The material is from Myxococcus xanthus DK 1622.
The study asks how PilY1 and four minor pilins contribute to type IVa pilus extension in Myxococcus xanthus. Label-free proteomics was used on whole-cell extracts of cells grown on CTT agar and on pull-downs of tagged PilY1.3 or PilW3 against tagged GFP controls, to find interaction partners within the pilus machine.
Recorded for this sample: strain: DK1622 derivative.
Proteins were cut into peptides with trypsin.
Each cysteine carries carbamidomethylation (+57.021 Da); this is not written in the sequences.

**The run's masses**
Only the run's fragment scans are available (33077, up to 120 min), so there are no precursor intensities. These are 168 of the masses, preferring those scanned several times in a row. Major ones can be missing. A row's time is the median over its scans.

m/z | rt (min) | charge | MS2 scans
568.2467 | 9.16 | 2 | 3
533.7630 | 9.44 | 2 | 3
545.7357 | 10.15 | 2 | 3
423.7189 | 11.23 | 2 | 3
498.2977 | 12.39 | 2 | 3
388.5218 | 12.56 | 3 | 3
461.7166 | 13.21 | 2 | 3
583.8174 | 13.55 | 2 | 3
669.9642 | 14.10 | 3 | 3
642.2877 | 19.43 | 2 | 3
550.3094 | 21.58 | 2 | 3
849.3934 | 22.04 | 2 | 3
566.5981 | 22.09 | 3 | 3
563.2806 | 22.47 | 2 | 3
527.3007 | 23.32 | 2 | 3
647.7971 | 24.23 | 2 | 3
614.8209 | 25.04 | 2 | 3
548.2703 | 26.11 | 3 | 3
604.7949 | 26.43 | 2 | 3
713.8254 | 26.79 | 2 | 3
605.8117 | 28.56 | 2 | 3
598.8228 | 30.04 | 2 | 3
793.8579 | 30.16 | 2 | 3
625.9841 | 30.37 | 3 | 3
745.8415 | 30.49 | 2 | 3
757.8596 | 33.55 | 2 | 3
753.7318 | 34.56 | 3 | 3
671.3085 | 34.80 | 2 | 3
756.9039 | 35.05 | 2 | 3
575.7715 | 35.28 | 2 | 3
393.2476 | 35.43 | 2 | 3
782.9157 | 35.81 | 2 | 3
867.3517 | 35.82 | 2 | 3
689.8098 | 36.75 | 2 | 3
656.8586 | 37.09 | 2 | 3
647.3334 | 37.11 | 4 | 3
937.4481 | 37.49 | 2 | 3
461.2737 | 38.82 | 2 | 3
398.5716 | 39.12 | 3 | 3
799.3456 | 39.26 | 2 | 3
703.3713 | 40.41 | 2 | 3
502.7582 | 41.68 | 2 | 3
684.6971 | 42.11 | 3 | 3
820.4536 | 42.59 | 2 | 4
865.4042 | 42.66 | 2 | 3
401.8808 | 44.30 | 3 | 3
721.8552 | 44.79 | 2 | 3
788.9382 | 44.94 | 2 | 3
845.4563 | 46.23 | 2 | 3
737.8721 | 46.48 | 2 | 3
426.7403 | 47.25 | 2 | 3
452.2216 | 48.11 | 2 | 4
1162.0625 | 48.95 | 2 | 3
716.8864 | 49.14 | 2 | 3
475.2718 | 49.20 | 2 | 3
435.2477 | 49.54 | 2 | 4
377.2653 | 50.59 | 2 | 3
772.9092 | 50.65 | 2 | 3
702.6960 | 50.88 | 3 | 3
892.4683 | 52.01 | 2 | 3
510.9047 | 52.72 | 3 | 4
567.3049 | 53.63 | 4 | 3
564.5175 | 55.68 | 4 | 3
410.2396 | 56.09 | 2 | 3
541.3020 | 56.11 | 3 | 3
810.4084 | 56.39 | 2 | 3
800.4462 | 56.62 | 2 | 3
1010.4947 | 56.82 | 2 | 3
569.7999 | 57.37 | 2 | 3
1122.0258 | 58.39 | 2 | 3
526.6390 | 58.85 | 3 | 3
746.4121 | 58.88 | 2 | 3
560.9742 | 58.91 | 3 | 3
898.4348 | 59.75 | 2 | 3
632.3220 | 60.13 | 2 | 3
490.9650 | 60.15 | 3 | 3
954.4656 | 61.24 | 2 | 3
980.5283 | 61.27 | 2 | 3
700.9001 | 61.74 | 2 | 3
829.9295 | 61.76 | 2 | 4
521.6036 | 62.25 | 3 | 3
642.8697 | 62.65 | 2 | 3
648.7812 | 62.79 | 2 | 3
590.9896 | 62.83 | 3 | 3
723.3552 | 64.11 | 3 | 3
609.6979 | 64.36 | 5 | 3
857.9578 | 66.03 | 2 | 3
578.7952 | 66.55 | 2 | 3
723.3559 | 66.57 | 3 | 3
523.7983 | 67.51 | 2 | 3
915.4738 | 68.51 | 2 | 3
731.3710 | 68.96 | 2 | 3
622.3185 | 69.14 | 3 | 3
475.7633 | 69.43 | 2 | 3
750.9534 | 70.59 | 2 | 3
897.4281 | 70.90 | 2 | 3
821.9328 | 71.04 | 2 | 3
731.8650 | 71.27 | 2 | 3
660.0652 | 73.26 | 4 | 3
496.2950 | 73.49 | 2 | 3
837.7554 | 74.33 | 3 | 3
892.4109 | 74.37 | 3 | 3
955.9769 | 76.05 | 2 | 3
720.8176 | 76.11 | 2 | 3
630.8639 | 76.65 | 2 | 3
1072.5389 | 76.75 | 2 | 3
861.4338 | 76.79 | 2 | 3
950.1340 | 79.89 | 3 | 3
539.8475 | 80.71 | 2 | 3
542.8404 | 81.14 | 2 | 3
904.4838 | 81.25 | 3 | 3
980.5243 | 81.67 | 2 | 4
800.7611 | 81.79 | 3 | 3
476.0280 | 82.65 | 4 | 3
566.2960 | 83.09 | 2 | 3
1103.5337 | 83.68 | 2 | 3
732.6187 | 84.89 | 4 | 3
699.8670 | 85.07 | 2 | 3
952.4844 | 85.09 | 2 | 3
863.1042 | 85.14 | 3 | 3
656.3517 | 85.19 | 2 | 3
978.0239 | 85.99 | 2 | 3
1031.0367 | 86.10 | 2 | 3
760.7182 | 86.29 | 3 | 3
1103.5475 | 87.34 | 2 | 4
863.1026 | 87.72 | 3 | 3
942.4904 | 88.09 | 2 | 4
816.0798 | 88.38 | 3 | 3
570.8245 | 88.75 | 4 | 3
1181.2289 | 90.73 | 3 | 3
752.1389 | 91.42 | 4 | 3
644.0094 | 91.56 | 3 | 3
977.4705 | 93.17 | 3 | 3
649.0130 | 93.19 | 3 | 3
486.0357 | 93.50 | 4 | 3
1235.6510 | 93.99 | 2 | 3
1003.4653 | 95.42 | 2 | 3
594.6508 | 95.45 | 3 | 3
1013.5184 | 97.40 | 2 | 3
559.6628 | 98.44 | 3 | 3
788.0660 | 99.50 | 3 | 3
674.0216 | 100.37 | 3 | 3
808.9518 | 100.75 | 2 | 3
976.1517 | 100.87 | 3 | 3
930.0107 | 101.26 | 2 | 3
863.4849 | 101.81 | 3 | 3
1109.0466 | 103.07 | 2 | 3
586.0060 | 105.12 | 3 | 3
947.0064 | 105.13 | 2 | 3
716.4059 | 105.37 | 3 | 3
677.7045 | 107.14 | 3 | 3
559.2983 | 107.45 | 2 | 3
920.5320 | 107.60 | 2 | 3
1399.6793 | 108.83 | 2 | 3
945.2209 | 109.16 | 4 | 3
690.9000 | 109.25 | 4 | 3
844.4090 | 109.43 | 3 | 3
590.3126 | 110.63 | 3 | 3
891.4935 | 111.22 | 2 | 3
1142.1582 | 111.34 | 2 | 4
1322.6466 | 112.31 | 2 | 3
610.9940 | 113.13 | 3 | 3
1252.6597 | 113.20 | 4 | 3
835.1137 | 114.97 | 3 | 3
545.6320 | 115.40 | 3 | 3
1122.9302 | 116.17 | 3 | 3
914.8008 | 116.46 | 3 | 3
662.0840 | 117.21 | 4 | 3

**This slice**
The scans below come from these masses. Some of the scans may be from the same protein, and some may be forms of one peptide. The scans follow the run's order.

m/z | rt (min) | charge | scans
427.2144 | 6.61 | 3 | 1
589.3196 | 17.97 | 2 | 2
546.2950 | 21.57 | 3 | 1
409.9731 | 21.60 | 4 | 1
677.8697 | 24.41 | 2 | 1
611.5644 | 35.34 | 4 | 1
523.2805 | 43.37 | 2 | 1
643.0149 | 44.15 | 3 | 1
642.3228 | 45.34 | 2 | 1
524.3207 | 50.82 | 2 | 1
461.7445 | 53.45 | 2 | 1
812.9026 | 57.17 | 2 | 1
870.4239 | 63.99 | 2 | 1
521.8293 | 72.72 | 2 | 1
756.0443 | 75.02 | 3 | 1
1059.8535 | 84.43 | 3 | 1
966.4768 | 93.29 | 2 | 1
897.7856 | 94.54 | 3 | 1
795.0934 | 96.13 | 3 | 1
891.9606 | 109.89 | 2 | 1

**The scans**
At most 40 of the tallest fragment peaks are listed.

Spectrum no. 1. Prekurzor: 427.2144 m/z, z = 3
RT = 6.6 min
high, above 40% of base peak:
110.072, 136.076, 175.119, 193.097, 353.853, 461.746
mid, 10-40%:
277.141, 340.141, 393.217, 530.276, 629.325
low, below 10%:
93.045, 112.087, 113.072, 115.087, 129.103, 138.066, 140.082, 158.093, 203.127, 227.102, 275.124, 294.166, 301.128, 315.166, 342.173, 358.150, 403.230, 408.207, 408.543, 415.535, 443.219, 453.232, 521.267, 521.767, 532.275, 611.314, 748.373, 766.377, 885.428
Fragment matches:
immonium H: 110.072
immonium R-NH3: 112.087
immonium Y: 136.076
y1-NH3: 158.093
y1: 175.119
a2: 193.097
int PE: 227.102
int HH: 275.124
int HR: 294.166
int YH: 301.128
y5++: 315.166
b3-H2O: 340.141
y8+++: 353.853
b3: 358.150
y6++: 393.217
y3: 403.230
y9+++: 408.207
y9+++ isotope: 408.543
y7-NH3++: 453.232
y7++: 461.746
y8-H2O++: 521.267
y8-NH3++: 521.767
y8++: 530.276
y4: 532.275
y5-H2O: 611.314
y5: 629.325
Call: GYHHRPELDR
Confidence in the match: firm
Also possible: none found
From: Non-ribosomal peptide synthetase (MXAN_2796, Q1D8L0)

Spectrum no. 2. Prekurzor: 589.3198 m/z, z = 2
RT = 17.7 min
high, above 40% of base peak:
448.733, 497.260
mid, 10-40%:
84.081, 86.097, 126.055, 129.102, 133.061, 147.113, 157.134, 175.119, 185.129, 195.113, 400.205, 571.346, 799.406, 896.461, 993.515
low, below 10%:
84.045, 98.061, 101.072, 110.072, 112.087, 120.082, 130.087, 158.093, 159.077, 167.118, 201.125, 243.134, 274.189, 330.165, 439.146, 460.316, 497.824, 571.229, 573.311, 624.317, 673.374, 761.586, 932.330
Fragment matches:
immonium E-H2O: 84.045
immonium L/I: 86.097
immonium Q: 101.072
immonium R-NH3: 112.087
a2: 157.134
y1-NH3: 158.093
b2-H2O: 167.118
y1: 175.119
b2: 185.129
int PP: 195.113
y7++: 400.205
y8++: 448.733
y9++: 497.260
y5: 573.311
y7: 799.406
y8: 896.461
y9: 993.515
Call: ALPPPEQAQAR
Confidence in the match: firm
Also possible: none found
From: Non-ribosomal peptide synthetase (MXAN_2796, Q1D8L0)

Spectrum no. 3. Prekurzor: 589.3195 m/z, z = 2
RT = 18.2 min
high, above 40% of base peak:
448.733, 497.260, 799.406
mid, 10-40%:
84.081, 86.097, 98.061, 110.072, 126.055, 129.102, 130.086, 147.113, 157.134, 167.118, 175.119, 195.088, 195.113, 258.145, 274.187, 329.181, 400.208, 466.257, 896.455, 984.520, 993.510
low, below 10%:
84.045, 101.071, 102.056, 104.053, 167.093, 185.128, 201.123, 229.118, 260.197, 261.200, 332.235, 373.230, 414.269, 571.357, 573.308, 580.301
The same precursor as scan 2. Recurring here: scan 2's y1, y5, y7, y7++, y8, y8++, y9 and y9++.
Fragment matches:
immonium E-H2O: 84.045
immonium L/I: 86.097
immonium Q: 101.071
immonium E: 102.056
a2: 157.134
b2-H2O: 167.118
y1: 175.119
b2: 185.128
int PP: 195.113
y7++: 400.208
y8++: 448.733
y9++: 497.260
y5: 573.308
y7: 799.406
y8: 896.455
y9: 993.510
Call: ALPPPEQAQAR
Confidence in the match: firm
Also possible: none found
From: Non-ribosomal peptide synthetase (MXAN_2796, Q1D8L0)

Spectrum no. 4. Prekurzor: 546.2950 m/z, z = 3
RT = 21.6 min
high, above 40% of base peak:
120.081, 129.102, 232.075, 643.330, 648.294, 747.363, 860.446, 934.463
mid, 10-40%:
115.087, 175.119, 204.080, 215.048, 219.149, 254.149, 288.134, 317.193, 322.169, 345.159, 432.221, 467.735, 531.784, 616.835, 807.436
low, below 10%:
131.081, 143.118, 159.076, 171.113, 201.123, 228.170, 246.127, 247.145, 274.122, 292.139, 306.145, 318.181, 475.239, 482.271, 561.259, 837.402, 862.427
Fragment matches:
immonium F: 120.081
a2: 131.081
b2: 159.076
y1: 175.119
b3-H2O: 288.134
int PGH: 292.139
b3: 306.145
int FVA: 318.181
y5++: 322.169
y8++: 467.735
y3: 475.239
y9++: 531.784
y11++: 616.835
y5: 643.330
y8: 934.463
Call: GTFVAVKPGHPAYHR
Confidence in the match: firm
Also possible: none found
From: Thioesterase family protein (MXAN_2732, Q1D8S4)
Looks chimeric with: ACLVSEDAAR (2+, m/z 546.26): b2 232.075, y3 317.193, b3 345.159, y4 432.221, y5 561.259, y6 648.294, y7 747.363, y8 860.446

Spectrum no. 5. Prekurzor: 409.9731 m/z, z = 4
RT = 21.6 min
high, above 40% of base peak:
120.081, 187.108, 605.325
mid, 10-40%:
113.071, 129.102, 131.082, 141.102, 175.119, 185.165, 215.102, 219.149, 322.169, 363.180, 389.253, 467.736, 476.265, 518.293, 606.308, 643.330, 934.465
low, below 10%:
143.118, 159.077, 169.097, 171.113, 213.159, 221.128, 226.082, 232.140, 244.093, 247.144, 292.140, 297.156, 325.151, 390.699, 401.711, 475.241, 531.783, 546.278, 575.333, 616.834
Same neutral mass as scan 4, at another charge and at about the same time. Shared peaks include scan 4's y1, y3, y5, y5++, y8, y8++, y9++ and y11++.
Fragment matches:
immonium F: 120.081
a2: 131.082
b2: 159.077
y1: 175.119
int PGH: 292.140
y5++: 322.169
int GHPA: 363.180
y6++: 390.699
y8++: 467.736
y3: 475.241
y9++: 531.783
y4: 546.278
y11++: 616.834
y5: 643.330
y8: 934.465
Call: GTFVAVKPGHPAYHR
Confidence in the match: firm
Also possible: none found
From: Thioesterase family protein (MXAN_2732, Q1D8S4)

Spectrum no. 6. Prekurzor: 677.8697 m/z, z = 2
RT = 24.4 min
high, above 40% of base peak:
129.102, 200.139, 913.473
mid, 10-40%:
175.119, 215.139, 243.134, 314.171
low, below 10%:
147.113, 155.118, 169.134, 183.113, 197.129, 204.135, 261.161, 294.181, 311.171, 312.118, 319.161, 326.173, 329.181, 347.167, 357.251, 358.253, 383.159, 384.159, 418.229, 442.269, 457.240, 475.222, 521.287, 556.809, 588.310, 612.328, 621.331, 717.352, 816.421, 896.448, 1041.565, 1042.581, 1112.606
Fragment matches:
int PV-CO: 169.134
y1: 175.119
int PV: 197.129
int AK: 200.139
a2: 215.139
b2: 243.134
int EAK-H2O: 311.171
b3: 314.171
int PVE: 326.173
int EAK: 329.181
y3: 347.167
b4: 442.269
y8++: 457.240
y4: 475.222
y9++: 521.287
y10++: 556.809
y5: 588.310
y11-H2O++: 612.328
y11++: 621.331
y6: 717.352
y7: 816.421
y8-NH3: 896.448
y8: 913.473
y9: 1041.565
y10: 1112.606
Call: LEAKPVEIQGDR
Confidence in the match: firm
Also possible: none found
From: Thioesterase family protein (MXAN_2732, Q1D8S4)

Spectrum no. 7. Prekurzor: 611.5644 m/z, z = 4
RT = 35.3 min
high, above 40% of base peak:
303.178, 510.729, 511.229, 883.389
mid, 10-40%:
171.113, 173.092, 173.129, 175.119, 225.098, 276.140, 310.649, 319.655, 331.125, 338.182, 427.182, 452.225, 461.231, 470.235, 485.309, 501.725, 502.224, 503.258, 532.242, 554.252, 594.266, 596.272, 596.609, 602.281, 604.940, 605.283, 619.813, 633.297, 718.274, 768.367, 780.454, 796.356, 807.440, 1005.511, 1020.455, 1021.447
Fragment matches:
b5++: 276.140
y5-NH3++: 303.178
b6-H2O++: 310.649
b6++: 319.655
b9-H2O++: 461.231
b9++: 470.235
y4: 485.309
y9++: 503.258
b12++: 619.813
y9: 1005.511
Call: RAEGHSVTTIEGLSPDGNHPLQK
Confidence in the match: good
Also possible: none found
From: (2Fe-2S)-binding protein (BHS09_23925, A0AAE6G7Q8)

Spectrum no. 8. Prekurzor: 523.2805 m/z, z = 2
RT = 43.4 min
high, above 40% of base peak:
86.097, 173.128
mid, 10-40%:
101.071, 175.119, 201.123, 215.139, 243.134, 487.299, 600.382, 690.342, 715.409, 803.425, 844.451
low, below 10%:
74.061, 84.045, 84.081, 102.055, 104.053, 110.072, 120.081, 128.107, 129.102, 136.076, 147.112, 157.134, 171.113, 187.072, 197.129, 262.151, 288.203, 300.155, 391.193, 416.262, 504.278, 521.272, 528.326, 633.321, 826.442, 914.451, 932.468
Fragment matches:
immonium E-H2O: 84.045
immonium L/I: 86.097
immonium E: 102.055
int LG: 171.113
y1: 175.119
int GE: 187.072
a2: 215.139
b2: 243.134
y2: 262.151
int ELG: 300.155
y3: 391.193
y4: 504.278
y5: 633.321
y6: 690.342
y7: 803.425
y8-H2O: 914.451
y8: 932.468
Call: IELGEIESR
Confidence in the match: firm
Also possible: none found
From: Non-ribosomal peptide synthetase (MXAN_2796, Q1D8L0)
Looks chimeric with: TVEDLAQLR (2+, m/z 522.79): b2 201.123, y2 288.203, y3 416.262, y4 487.299, y5 600.382, y6 715.409, y7 844.451

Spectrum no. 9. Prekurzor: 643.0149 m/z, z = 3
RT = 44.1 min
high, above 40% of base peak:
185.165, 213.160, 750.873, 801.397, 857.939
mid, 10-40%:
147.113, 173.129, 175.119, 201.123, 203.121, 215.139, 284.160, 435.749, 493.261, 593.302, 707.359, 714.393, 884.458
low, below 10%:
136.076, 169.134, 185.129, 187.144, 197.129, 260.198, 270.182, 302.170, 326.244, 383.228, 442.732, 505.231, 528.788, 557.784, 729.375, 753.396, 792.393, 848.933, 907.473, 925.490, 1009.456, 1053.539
Fragment matches:
int TV-CO: 173.129
y1: 175.119
a2: 185.165
int IT-CO: 187.144
int IT-H2O: 197.129
int TV: 201.123
b2: 213.160
int IT: 215.139
int ITS-H2O: 284.160
int ITS: 302.170
b3: 326.244
y9++: 435.749
y10++: 493.261
y11++: 557.784
y12++: 593.302
y14++: 707.359
y8: 714.393
y15++: 750.873
y16-H2O++: 792.393
y16++: 801.397
y17-H2O++: 848.933
y17++: 857.939
y18++: 907.473
Call: LVITSEVAEDRPGTVAGGR
Confidence in the match: firm
Also possible: none found
From: Lipoprotein (MXAN_7023, Q1CWT7)

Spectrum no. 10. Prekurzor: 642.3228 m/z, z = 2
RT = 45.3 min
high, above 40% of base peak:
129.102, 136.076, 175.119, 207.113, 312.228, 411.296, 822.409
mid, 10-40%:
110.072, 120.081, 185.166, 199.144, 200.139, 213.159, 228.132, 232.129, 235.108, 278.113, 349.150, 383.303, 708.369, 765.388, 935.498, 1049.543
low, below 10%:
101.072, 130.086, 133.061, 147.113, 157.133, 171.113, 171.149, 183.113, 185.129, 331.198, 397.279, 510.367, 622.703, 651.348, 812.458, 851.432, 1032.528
Fragment matches:
immonium Y: 136.076
int LG: 171.113
int VV-CO: 171.149
y1: 175.119
int VV: 199.144
int NL-CO: 200.139
a2: 207.113
int NL: 228.132
b2: 235.108
int YN: 278.113
b3: 349.150
y5: 651.348
y6: 708.369
y7: 765.388
y8: 822.409
y9: 935.498
y10-NH3: 1032.528
y10: 1049.543
Call: AYNLGGGYVVDR
Confidence in the match: firm
Also possible: none found
From: non-specific serine/threonine protein kinase (MXAN_3182, Q1D7I8)

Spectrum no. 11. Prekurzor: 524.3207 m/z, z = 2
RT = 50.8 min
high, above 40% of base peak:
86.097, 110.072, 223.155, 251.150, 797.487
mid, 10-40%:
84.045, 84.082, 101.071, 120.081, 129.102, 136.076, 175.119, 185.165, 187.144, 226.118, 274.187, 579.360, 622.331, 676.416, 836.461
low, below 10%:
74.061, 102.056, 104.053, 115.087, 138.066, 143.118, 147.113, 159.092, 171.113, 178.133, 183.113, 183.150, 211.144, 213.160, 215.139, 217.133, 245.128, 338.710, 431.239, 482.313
Fragment matches:
immonium E-H2O: 84.045
immonium L/I: 86.097
immonium E: 102.056
immonium H: 110.072
y1: 175.119
int LP-CO: 183.150
int LP: 211.144
a2: 223.155
b2: 251.150
y2: 274.187
y7: 797.487
Call: HLPLLAEVR
Confidence in the match: good
Also possible: none found
From: Non-ribosomal peptide synthetase (MXAN_2796, Q1D8L0)

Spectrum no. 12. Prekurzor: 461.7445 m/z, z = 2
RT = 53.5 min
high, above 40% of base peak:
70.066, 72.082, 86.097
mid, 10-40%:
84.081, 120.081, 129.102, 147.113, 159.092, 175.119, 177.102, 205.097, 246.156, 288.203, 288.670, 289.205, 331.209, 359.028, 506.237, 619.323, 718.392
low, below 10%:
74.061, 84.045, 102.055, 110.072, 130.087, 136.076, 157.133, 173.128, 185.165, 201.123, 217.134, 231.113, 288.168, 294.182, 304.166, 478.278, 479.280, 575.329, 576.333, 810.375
Fragment matches:
immonium V: 72.082
immonium E-H2O: 84.045
immonium L/I: 86.097
immonium E: 102.055
immonium F: 120.081
y1: 175.119
a2: 177.102
b2: 205.097
y2: 246.156
b3: 304.166
y4: 506.237
y5: 619.323
y6: 718.392
Call: GFVLMEAR
Confidence in the match: firm
Also possible: none found
From: Uncharacterized protein (MXAN_3457, Q1D6R9)

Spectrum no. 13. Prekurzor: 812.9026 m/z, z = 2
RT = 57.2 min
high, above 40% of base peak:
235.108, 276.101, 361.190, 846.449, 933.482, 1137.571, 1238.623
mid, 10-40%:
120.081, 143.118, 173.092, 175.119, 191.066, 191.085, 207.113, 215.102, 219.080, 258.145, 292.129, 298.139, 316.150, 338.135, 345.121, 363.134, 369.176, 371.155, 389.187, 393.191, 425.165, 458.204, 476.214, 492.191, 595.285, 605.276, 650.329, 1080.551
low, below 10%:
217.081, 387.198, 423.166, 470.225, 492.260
Fragment matches:
immonium F: 120.081
int TA: 173.092
y1: 175.119
int SM-CO: 191.085
int FS-CO: 207.113
b2: 215.102
int DT: 217.081
int SM: 219.080
int FS: 235.108
int VGT: 258.145
int GFS: 292.129
b3-H2O: 298.139
b3: 316.150
b4-H2O: 369.176
y3: 393.191
b5-H2O: 470.225
y4: 492.260
y6: 650.329
y8: 846.449
y9: 933.482
y10: 1080.551
y11: 1137.571
y12: 1238.623
Call: VDTATGFSPVGTVSMR
Confidence in the match: firm
Also possible: none found
From: Lipoprotein (MXAN_7023, Q1CWT7)

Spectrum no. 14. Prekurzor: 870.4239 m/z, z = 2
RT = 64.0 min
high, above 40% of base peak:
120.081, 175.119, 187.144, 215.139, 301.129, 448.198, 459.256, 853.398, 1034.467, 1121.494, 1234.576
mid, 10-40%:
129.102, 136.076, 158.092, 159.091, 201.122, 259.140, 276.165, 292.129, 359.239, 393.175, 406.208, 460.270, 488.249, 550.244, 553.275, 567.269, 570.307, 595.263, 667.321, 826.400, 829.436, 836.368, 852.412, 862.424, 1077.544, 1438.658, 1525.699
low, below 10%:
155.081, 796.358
Fragment matches:
immonium F: 120.081
y1-H2O: 129.102
a2: 187.144
b2: 215.139
int SGF: 292.129
y4: 460.270
b5-H2O: 488.249
y8: 862.424
y10: 1034.467
y11: 1121.494
y12: 1234.576
y14: 1438.658
y15: 1525.699
Call: TLSGFLSGDSGEEEALK
Confidence in the match: good
Also possible: none found
From: Non-ribosomal peptide synthetase (MXAN_2796, Q1D8L0)

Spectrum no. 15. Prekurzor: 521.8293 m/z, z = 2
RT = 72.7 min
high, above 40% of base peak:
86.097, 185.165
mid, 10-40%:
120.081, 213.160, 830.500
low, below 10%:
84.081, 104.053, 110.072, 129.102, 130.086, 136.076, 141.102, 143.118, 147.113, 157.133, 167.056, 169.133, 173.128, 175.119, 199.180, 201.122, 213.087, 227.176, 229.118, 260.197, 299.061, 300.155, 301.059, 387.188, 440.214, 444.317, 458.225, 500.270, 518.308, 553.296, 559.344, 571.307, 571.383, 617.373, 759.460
Fragment matches:
immonium K-NH3: 84.081
immonium L/I: 86.097
y1-H2O: 129.102
y1-NH3: 130.086
y1: 147.113
int SI-CO: 173.128
a2: 185.165
int LI-CO: 199.180
int SI: 201.122
b2: 213.160
int LI: 227.176
int ID: 229.118
y2: 260.197
int IDA: 300.155
int ASID: 387.188
y4: 444.317
y5: 559.344
y7: 759.460
y8: 830.500
Call: LVASIDALIK
Confidence in the match: firm
Also possible: none found
From: Lipoprotein (MXAN_7023, Q1CWT7)

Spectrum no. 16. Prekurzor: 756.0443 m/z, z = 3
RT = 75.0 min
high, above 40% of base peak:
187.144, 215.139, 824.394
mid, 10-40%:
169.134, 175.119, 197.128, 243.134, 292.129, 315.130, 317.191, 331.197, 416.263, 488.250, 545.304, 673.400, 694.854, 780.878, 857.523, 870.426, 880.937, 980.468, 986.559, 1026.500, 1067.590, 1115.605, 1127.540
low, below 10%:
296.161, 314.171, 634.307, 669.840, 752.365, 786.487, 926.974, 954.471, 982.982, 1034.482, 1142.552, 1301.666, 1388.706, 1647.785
Against scan 14, this peptide measures about 526.28 Da heavier. The peaks in common include that scan's b2. Shifted by that mass: scan 14's y4 to 986.559 (y9 here), y8 to 1388.706 (y13 here), y11 to 1647.785 (y16 here).
Fragment matches:
y1: 175.119
a2: 187.144
b2-H2O: 197.128
b2: 215.139
int SGF: 292.129
int EAL-H2O: 296.161
int EAL: 314.171
y3: 317.191
y4: 416.263
b5-H2O: 488.250
y5: 545.304
y6: 673.400
y13++: 694.854
y14++: 752.365
y15++: 780.878
y7: 786.487
y16++: 824.394
y8: 857.523
y17++: 880.937
y18++: 954.471
y19++: 982.982
y9: 986.559
y20++: 1026.500
y10: 1115.605
y12: 1301.666
y13: 1388.706
y16: 1647.785
Call: TLSGFLSGDSGEEEALKEVAAR
Confidence in the match: firm
Also possible: none found
From: Non-ribosomal peptide synthetase (MXAN_2796, Q1D8L0)

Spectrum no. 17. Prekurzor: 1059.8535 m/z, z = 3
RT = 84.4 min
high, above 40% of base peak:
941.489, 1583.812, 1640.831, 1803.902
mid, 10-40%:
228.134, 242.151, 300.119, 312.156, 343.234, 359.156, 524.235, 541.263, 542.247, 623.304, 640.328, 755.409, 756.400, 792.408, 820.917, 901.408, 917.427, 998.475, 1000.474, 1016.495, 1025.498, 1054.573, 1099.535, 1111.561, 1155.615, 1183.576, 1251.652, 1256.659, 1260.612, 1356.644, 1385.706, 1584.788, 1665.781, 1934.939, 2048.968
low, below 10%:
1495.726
Fragment matches:
int IN: 228.134
b2: 242.151
b3-NH3: 312.156
y3: 343.234
int VSGD: 359.156
b5-H2O: 541.263
b5-NH3: 542.247
b6-H2O: 640.328
y7: 755.409
y14++: 792.408
y15++: 820.917
b9: 917.427
y8: 941.489
b10-H2O: 998.475
b10: 1016.495
y9: 1054.573
b11-H2O: 1111.561
y10: 1155.615
y11: 1256.659
y23++: 1260.612
b13-H2O: 1356.644
y12: 1385.706
y14: 1583.812
y15: 1640.831
y16: 1803.902
y17: 1934.939
y18: 2048.968
Call: QLSETVSGDVINMYGPTETTIWSSTHPVK
Confidence in the match: firm
Also possible: none found
From: Non-ribosomal peptide synthetase (MXAN_2796, Q1D8L0)

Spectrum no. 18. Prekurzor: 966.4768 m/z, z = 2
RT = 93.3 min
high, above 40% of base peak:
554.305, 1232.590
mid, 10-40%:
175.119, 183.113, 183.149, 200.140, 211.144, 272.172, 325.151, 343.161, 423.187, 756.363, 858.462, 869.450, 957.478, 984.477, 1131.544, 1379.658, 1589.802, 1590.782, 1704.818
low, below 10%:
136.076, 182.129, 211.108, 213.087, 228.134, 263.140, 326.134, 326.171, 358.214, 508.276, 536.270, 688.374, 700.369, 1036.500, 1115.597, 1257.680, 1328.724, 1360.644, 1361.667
Fragment matches:
y1: 175.119
int PL-CO: 183.149
a2: 200.140
b2-NH3: 211.108
int PL: 211.144
int DP: 213.087
b2: 228.134
y2: 272.172
b3-H2O: 325.151
b3-NH3: 326.134
int DPL: 326.171
b3: 343.161
int PLF: 358.214
b4-NH3: 423.187
b5-NH3: 536.270
y5: 554.305
b6: 700.369
y7: 756.363
y8: 869.450
prec-H2O++: 957.478
y9: 984.477
y10: 1131.544
y11: 1232.590
b12-H2O: 1360.644
y12: 1379.658
y14: 1589.802
y15: 1704.818
Call: QVDPLFTFDLSDPANPR
Confidence in the match: firm
Also possible: none found
From: Lipoprotein (MXAN_7023, Q1CWT7)

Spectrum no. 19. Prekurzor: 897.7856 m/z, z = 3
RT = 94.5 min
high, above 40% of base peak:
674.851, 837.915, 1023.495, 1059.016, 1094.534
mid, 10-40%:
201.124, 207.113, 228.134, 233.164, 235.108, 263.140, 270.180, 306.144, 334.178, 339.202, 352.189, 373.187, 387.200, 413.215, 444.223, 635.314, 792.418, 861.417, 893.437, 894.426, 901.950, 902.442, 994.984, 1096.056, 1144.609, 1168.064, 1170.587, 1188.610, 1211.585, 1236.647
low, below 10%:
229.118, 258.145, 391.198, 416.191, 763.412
Fragment matches:
int IS: 201.124
int SF-CO: 207.113
int SF: 235.108
int GIS: 258.145
b3: 270.180
int SFA: 306.144
b4-H2O: 339.202
y3: 387.200
y5: 635.314
y11++: 674.851
y14++: 837.915
y7: 861.417
y15-NH3++: 893.437
y15++: 901.950
y16++: 994.984
y17++: 1023.495
y18++: 1059.016
y19++: 1094.534
y20++: 1168.064
y21++: 1211.585
Call: VGISFAAGWQPNDFALRPETFPDR
Confidence in the match: firm
Also possible: none found
From: Non-ribosomal peptide synthetase (MXAN_2796, Q1D8L0)

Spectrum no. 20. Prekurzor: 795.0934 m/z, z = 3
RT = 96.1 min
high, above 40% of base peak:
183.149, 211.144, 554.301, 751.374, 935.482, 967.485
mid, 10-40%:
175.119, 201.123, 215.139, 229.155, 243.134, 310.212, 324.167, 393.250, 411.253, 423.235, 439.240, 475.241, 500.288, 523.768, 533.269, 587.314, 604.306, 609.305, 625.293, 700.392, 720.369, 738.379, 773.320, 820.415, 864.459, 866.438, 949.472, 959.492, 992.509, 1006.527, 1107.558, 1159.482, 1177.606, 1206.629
Fragment matches:
int SL: 201.123
y2-H2O: 211.144
y2: 229.155
int PLV: 310.212
b3: 324.167
b4: 423.235
y4-H2O: 439.240
b9-H2O++: 475.241
b10-H2O++: 523.768
y5: 554.301
b6: 625.293
b7-H2O: 720.369
b7: 738.379
b8: 866.438
y8: 935.482
b9-H2O: 949.472
b9: 967.485
y9: 1006.527
y10: 1107.558
y11: 1206.629
Call: VSHVDSLQTPLVTAPFHPPMLP
Confidence in the match: good
Also possible: none found
From: Lipoprotein (MXAN_7023, Q1CWT7)

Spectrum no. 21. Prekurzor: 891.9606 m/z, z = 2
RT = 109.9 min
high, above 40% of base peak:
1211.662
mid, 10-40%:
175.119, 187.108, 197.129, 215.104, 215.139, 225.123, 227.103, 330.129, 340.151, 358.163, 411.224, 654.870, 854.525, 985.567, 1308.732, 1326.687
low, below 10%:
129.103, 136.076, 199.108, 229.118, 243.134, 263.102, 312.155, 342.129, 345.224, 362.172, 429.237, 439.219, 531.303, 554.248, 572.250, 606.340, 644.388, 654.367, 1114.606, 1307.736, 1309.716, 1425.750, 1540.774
Fragment matches:
y1: 175.119
int DV-CO: 187.108
int PE-CO: 199.108
int DV: 215.104
a2: 215.139
b2-H2O: 225.123
int PE: 227.103
int LD: 229.118
b2: 243.134
int VDP: 312.155
int DVD: 330.129
b3-H2O: 340.151
int DPE: 342.129
y3: 345.224
b3: 358.163
b4-H2O: 439.219
y4: 531.303
b5-H2O: 554.248
b5: 572.250
y10++: 606.340
y5: 644.388
y7: 854.525
y8: 985.567
y9: 1114.606
y10: 1211.662
y11: 1326.687
y12: 1425.750
y13: 1540.774
Call: ELDVDPEMPLLWAVR
Confidence in the match: firm
Also possible: none found
From: (2Fe-2S)-binding protein (BHS09_23925, A0AAE6G7Q8)

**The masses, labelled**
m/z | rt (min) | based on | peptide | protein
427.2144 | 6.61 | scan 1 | GYHHRPELDR | Non-ribosomal peptide synthetase (Q1D8L0)
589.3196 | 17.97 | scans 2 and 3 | ALPPPEQAQAR | Non-ribosomal peptide synthetase (Q1D8L0)
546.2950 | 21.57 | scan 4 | GTFVAVKPGHPAYHR | Thioesterase family protein (Q1D8S4)
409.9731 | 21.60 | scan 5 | GTFVAVKPGHPAYHR | Thioesterase family protein (Q1D8S4)
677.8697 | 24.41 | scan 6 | LEAKPVEIQGDR | Thioesterase family protein (Q1D8S4)
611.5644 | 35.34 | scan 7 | RAEGHSVTTIEGLSPDGNHPLQK | (2Fe-2S)-binding protein (A0AAE6G7Q8)
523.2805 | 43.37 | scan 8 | IELGEIESR | Non-ribosomal peptide synthetase (Q1D8L0)
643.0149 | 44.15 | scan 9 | LVITSEVAEDRPGTVAGGR | Lipoprotein (Q1CWT7)
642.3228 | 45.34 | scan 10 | AYNLGGGYVVDR | non-specific serine/threonine protein kinase (Q1D7I8)
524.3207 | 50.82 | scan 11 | HLPLLAEVR | Non-ribosomal peptide synthetase (Q1D8L0)
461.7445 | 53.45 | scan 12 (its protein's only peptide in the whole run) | GFVLMEAR | Uncharacterized protein (Q1D6R9) (rests on one peptide)
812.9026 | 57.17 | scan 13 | VDTATGFSPVGTVSMR | Lipoprotein (Q1CWT7)
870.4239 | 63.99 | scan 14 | TLSGFLSGDSGEEEALK | Non-ribosomal peptide synthetase (Q1D8L0)
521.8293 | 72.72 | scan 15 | LVASIDALIK | Lipoprotein (Q1CWT7)
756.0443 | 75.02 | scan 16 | TLSGFLSGDSGEEEALKEVAAR | Non-ribosomal peptide synthetase (Q1D8L0)
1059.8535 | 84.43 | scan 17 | QLSETVSGDVINMYGPTETTIWSSTHPVK | Non-ribosomal peptide synthetase (Q1D8L0)
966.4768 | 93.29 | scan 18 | QVDPLFTFDLSDPANPR | Lipoprotein (Q1CWT7)
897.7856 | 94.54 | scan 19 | VGISFAAGWQPNDFALRPETFPDR | Non-ribosomal peptide synthetase (Q1D8L0)
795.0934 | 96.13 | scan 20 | VSHVDSLQTPLVTAPFHPPMLP | Lipoprotein (Q1CWT7)
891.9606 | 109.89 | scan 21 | ELDVDPEMPLLWAVR | (2Fe-2S)-binding protein (A0AAE6G7Q8)

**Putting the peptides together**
- Scans 1, 2, 3, 8, 11, 14, 16, 17 and 19: 8 peptides of Non-ribosomal peptide synthetase (MXAN_2796, Q1D8L0). These scans cover residues 899-922, 1142-1150, 1222-1250, 1295-1304, 1352-1360, 1436-1446 and 1517-1538 of its 1555 residues.
- Scans 4, 5 and 6: 2 peptides of Thioesterase family protein (MXAN_2732, Q1D8S4). These scans cover residues 56-67 and 86-100 of its 101 residues.
- Scans 7 and 21: 2 peptides of (2Fe-2S)-binding protein (BHS09_23925, A0AAE6G7Q8). These scans cover residues 13-27 and 65-87 of its 153 residues.
- Scans 9, 13, 15, 18 and 20: 5 peptides of Lipoprotein (MXAN_7023, Q1CWT7). These scans cover residues 197-215, 304-313, 526-542, 655-670 and 709-730 of its 730 residues.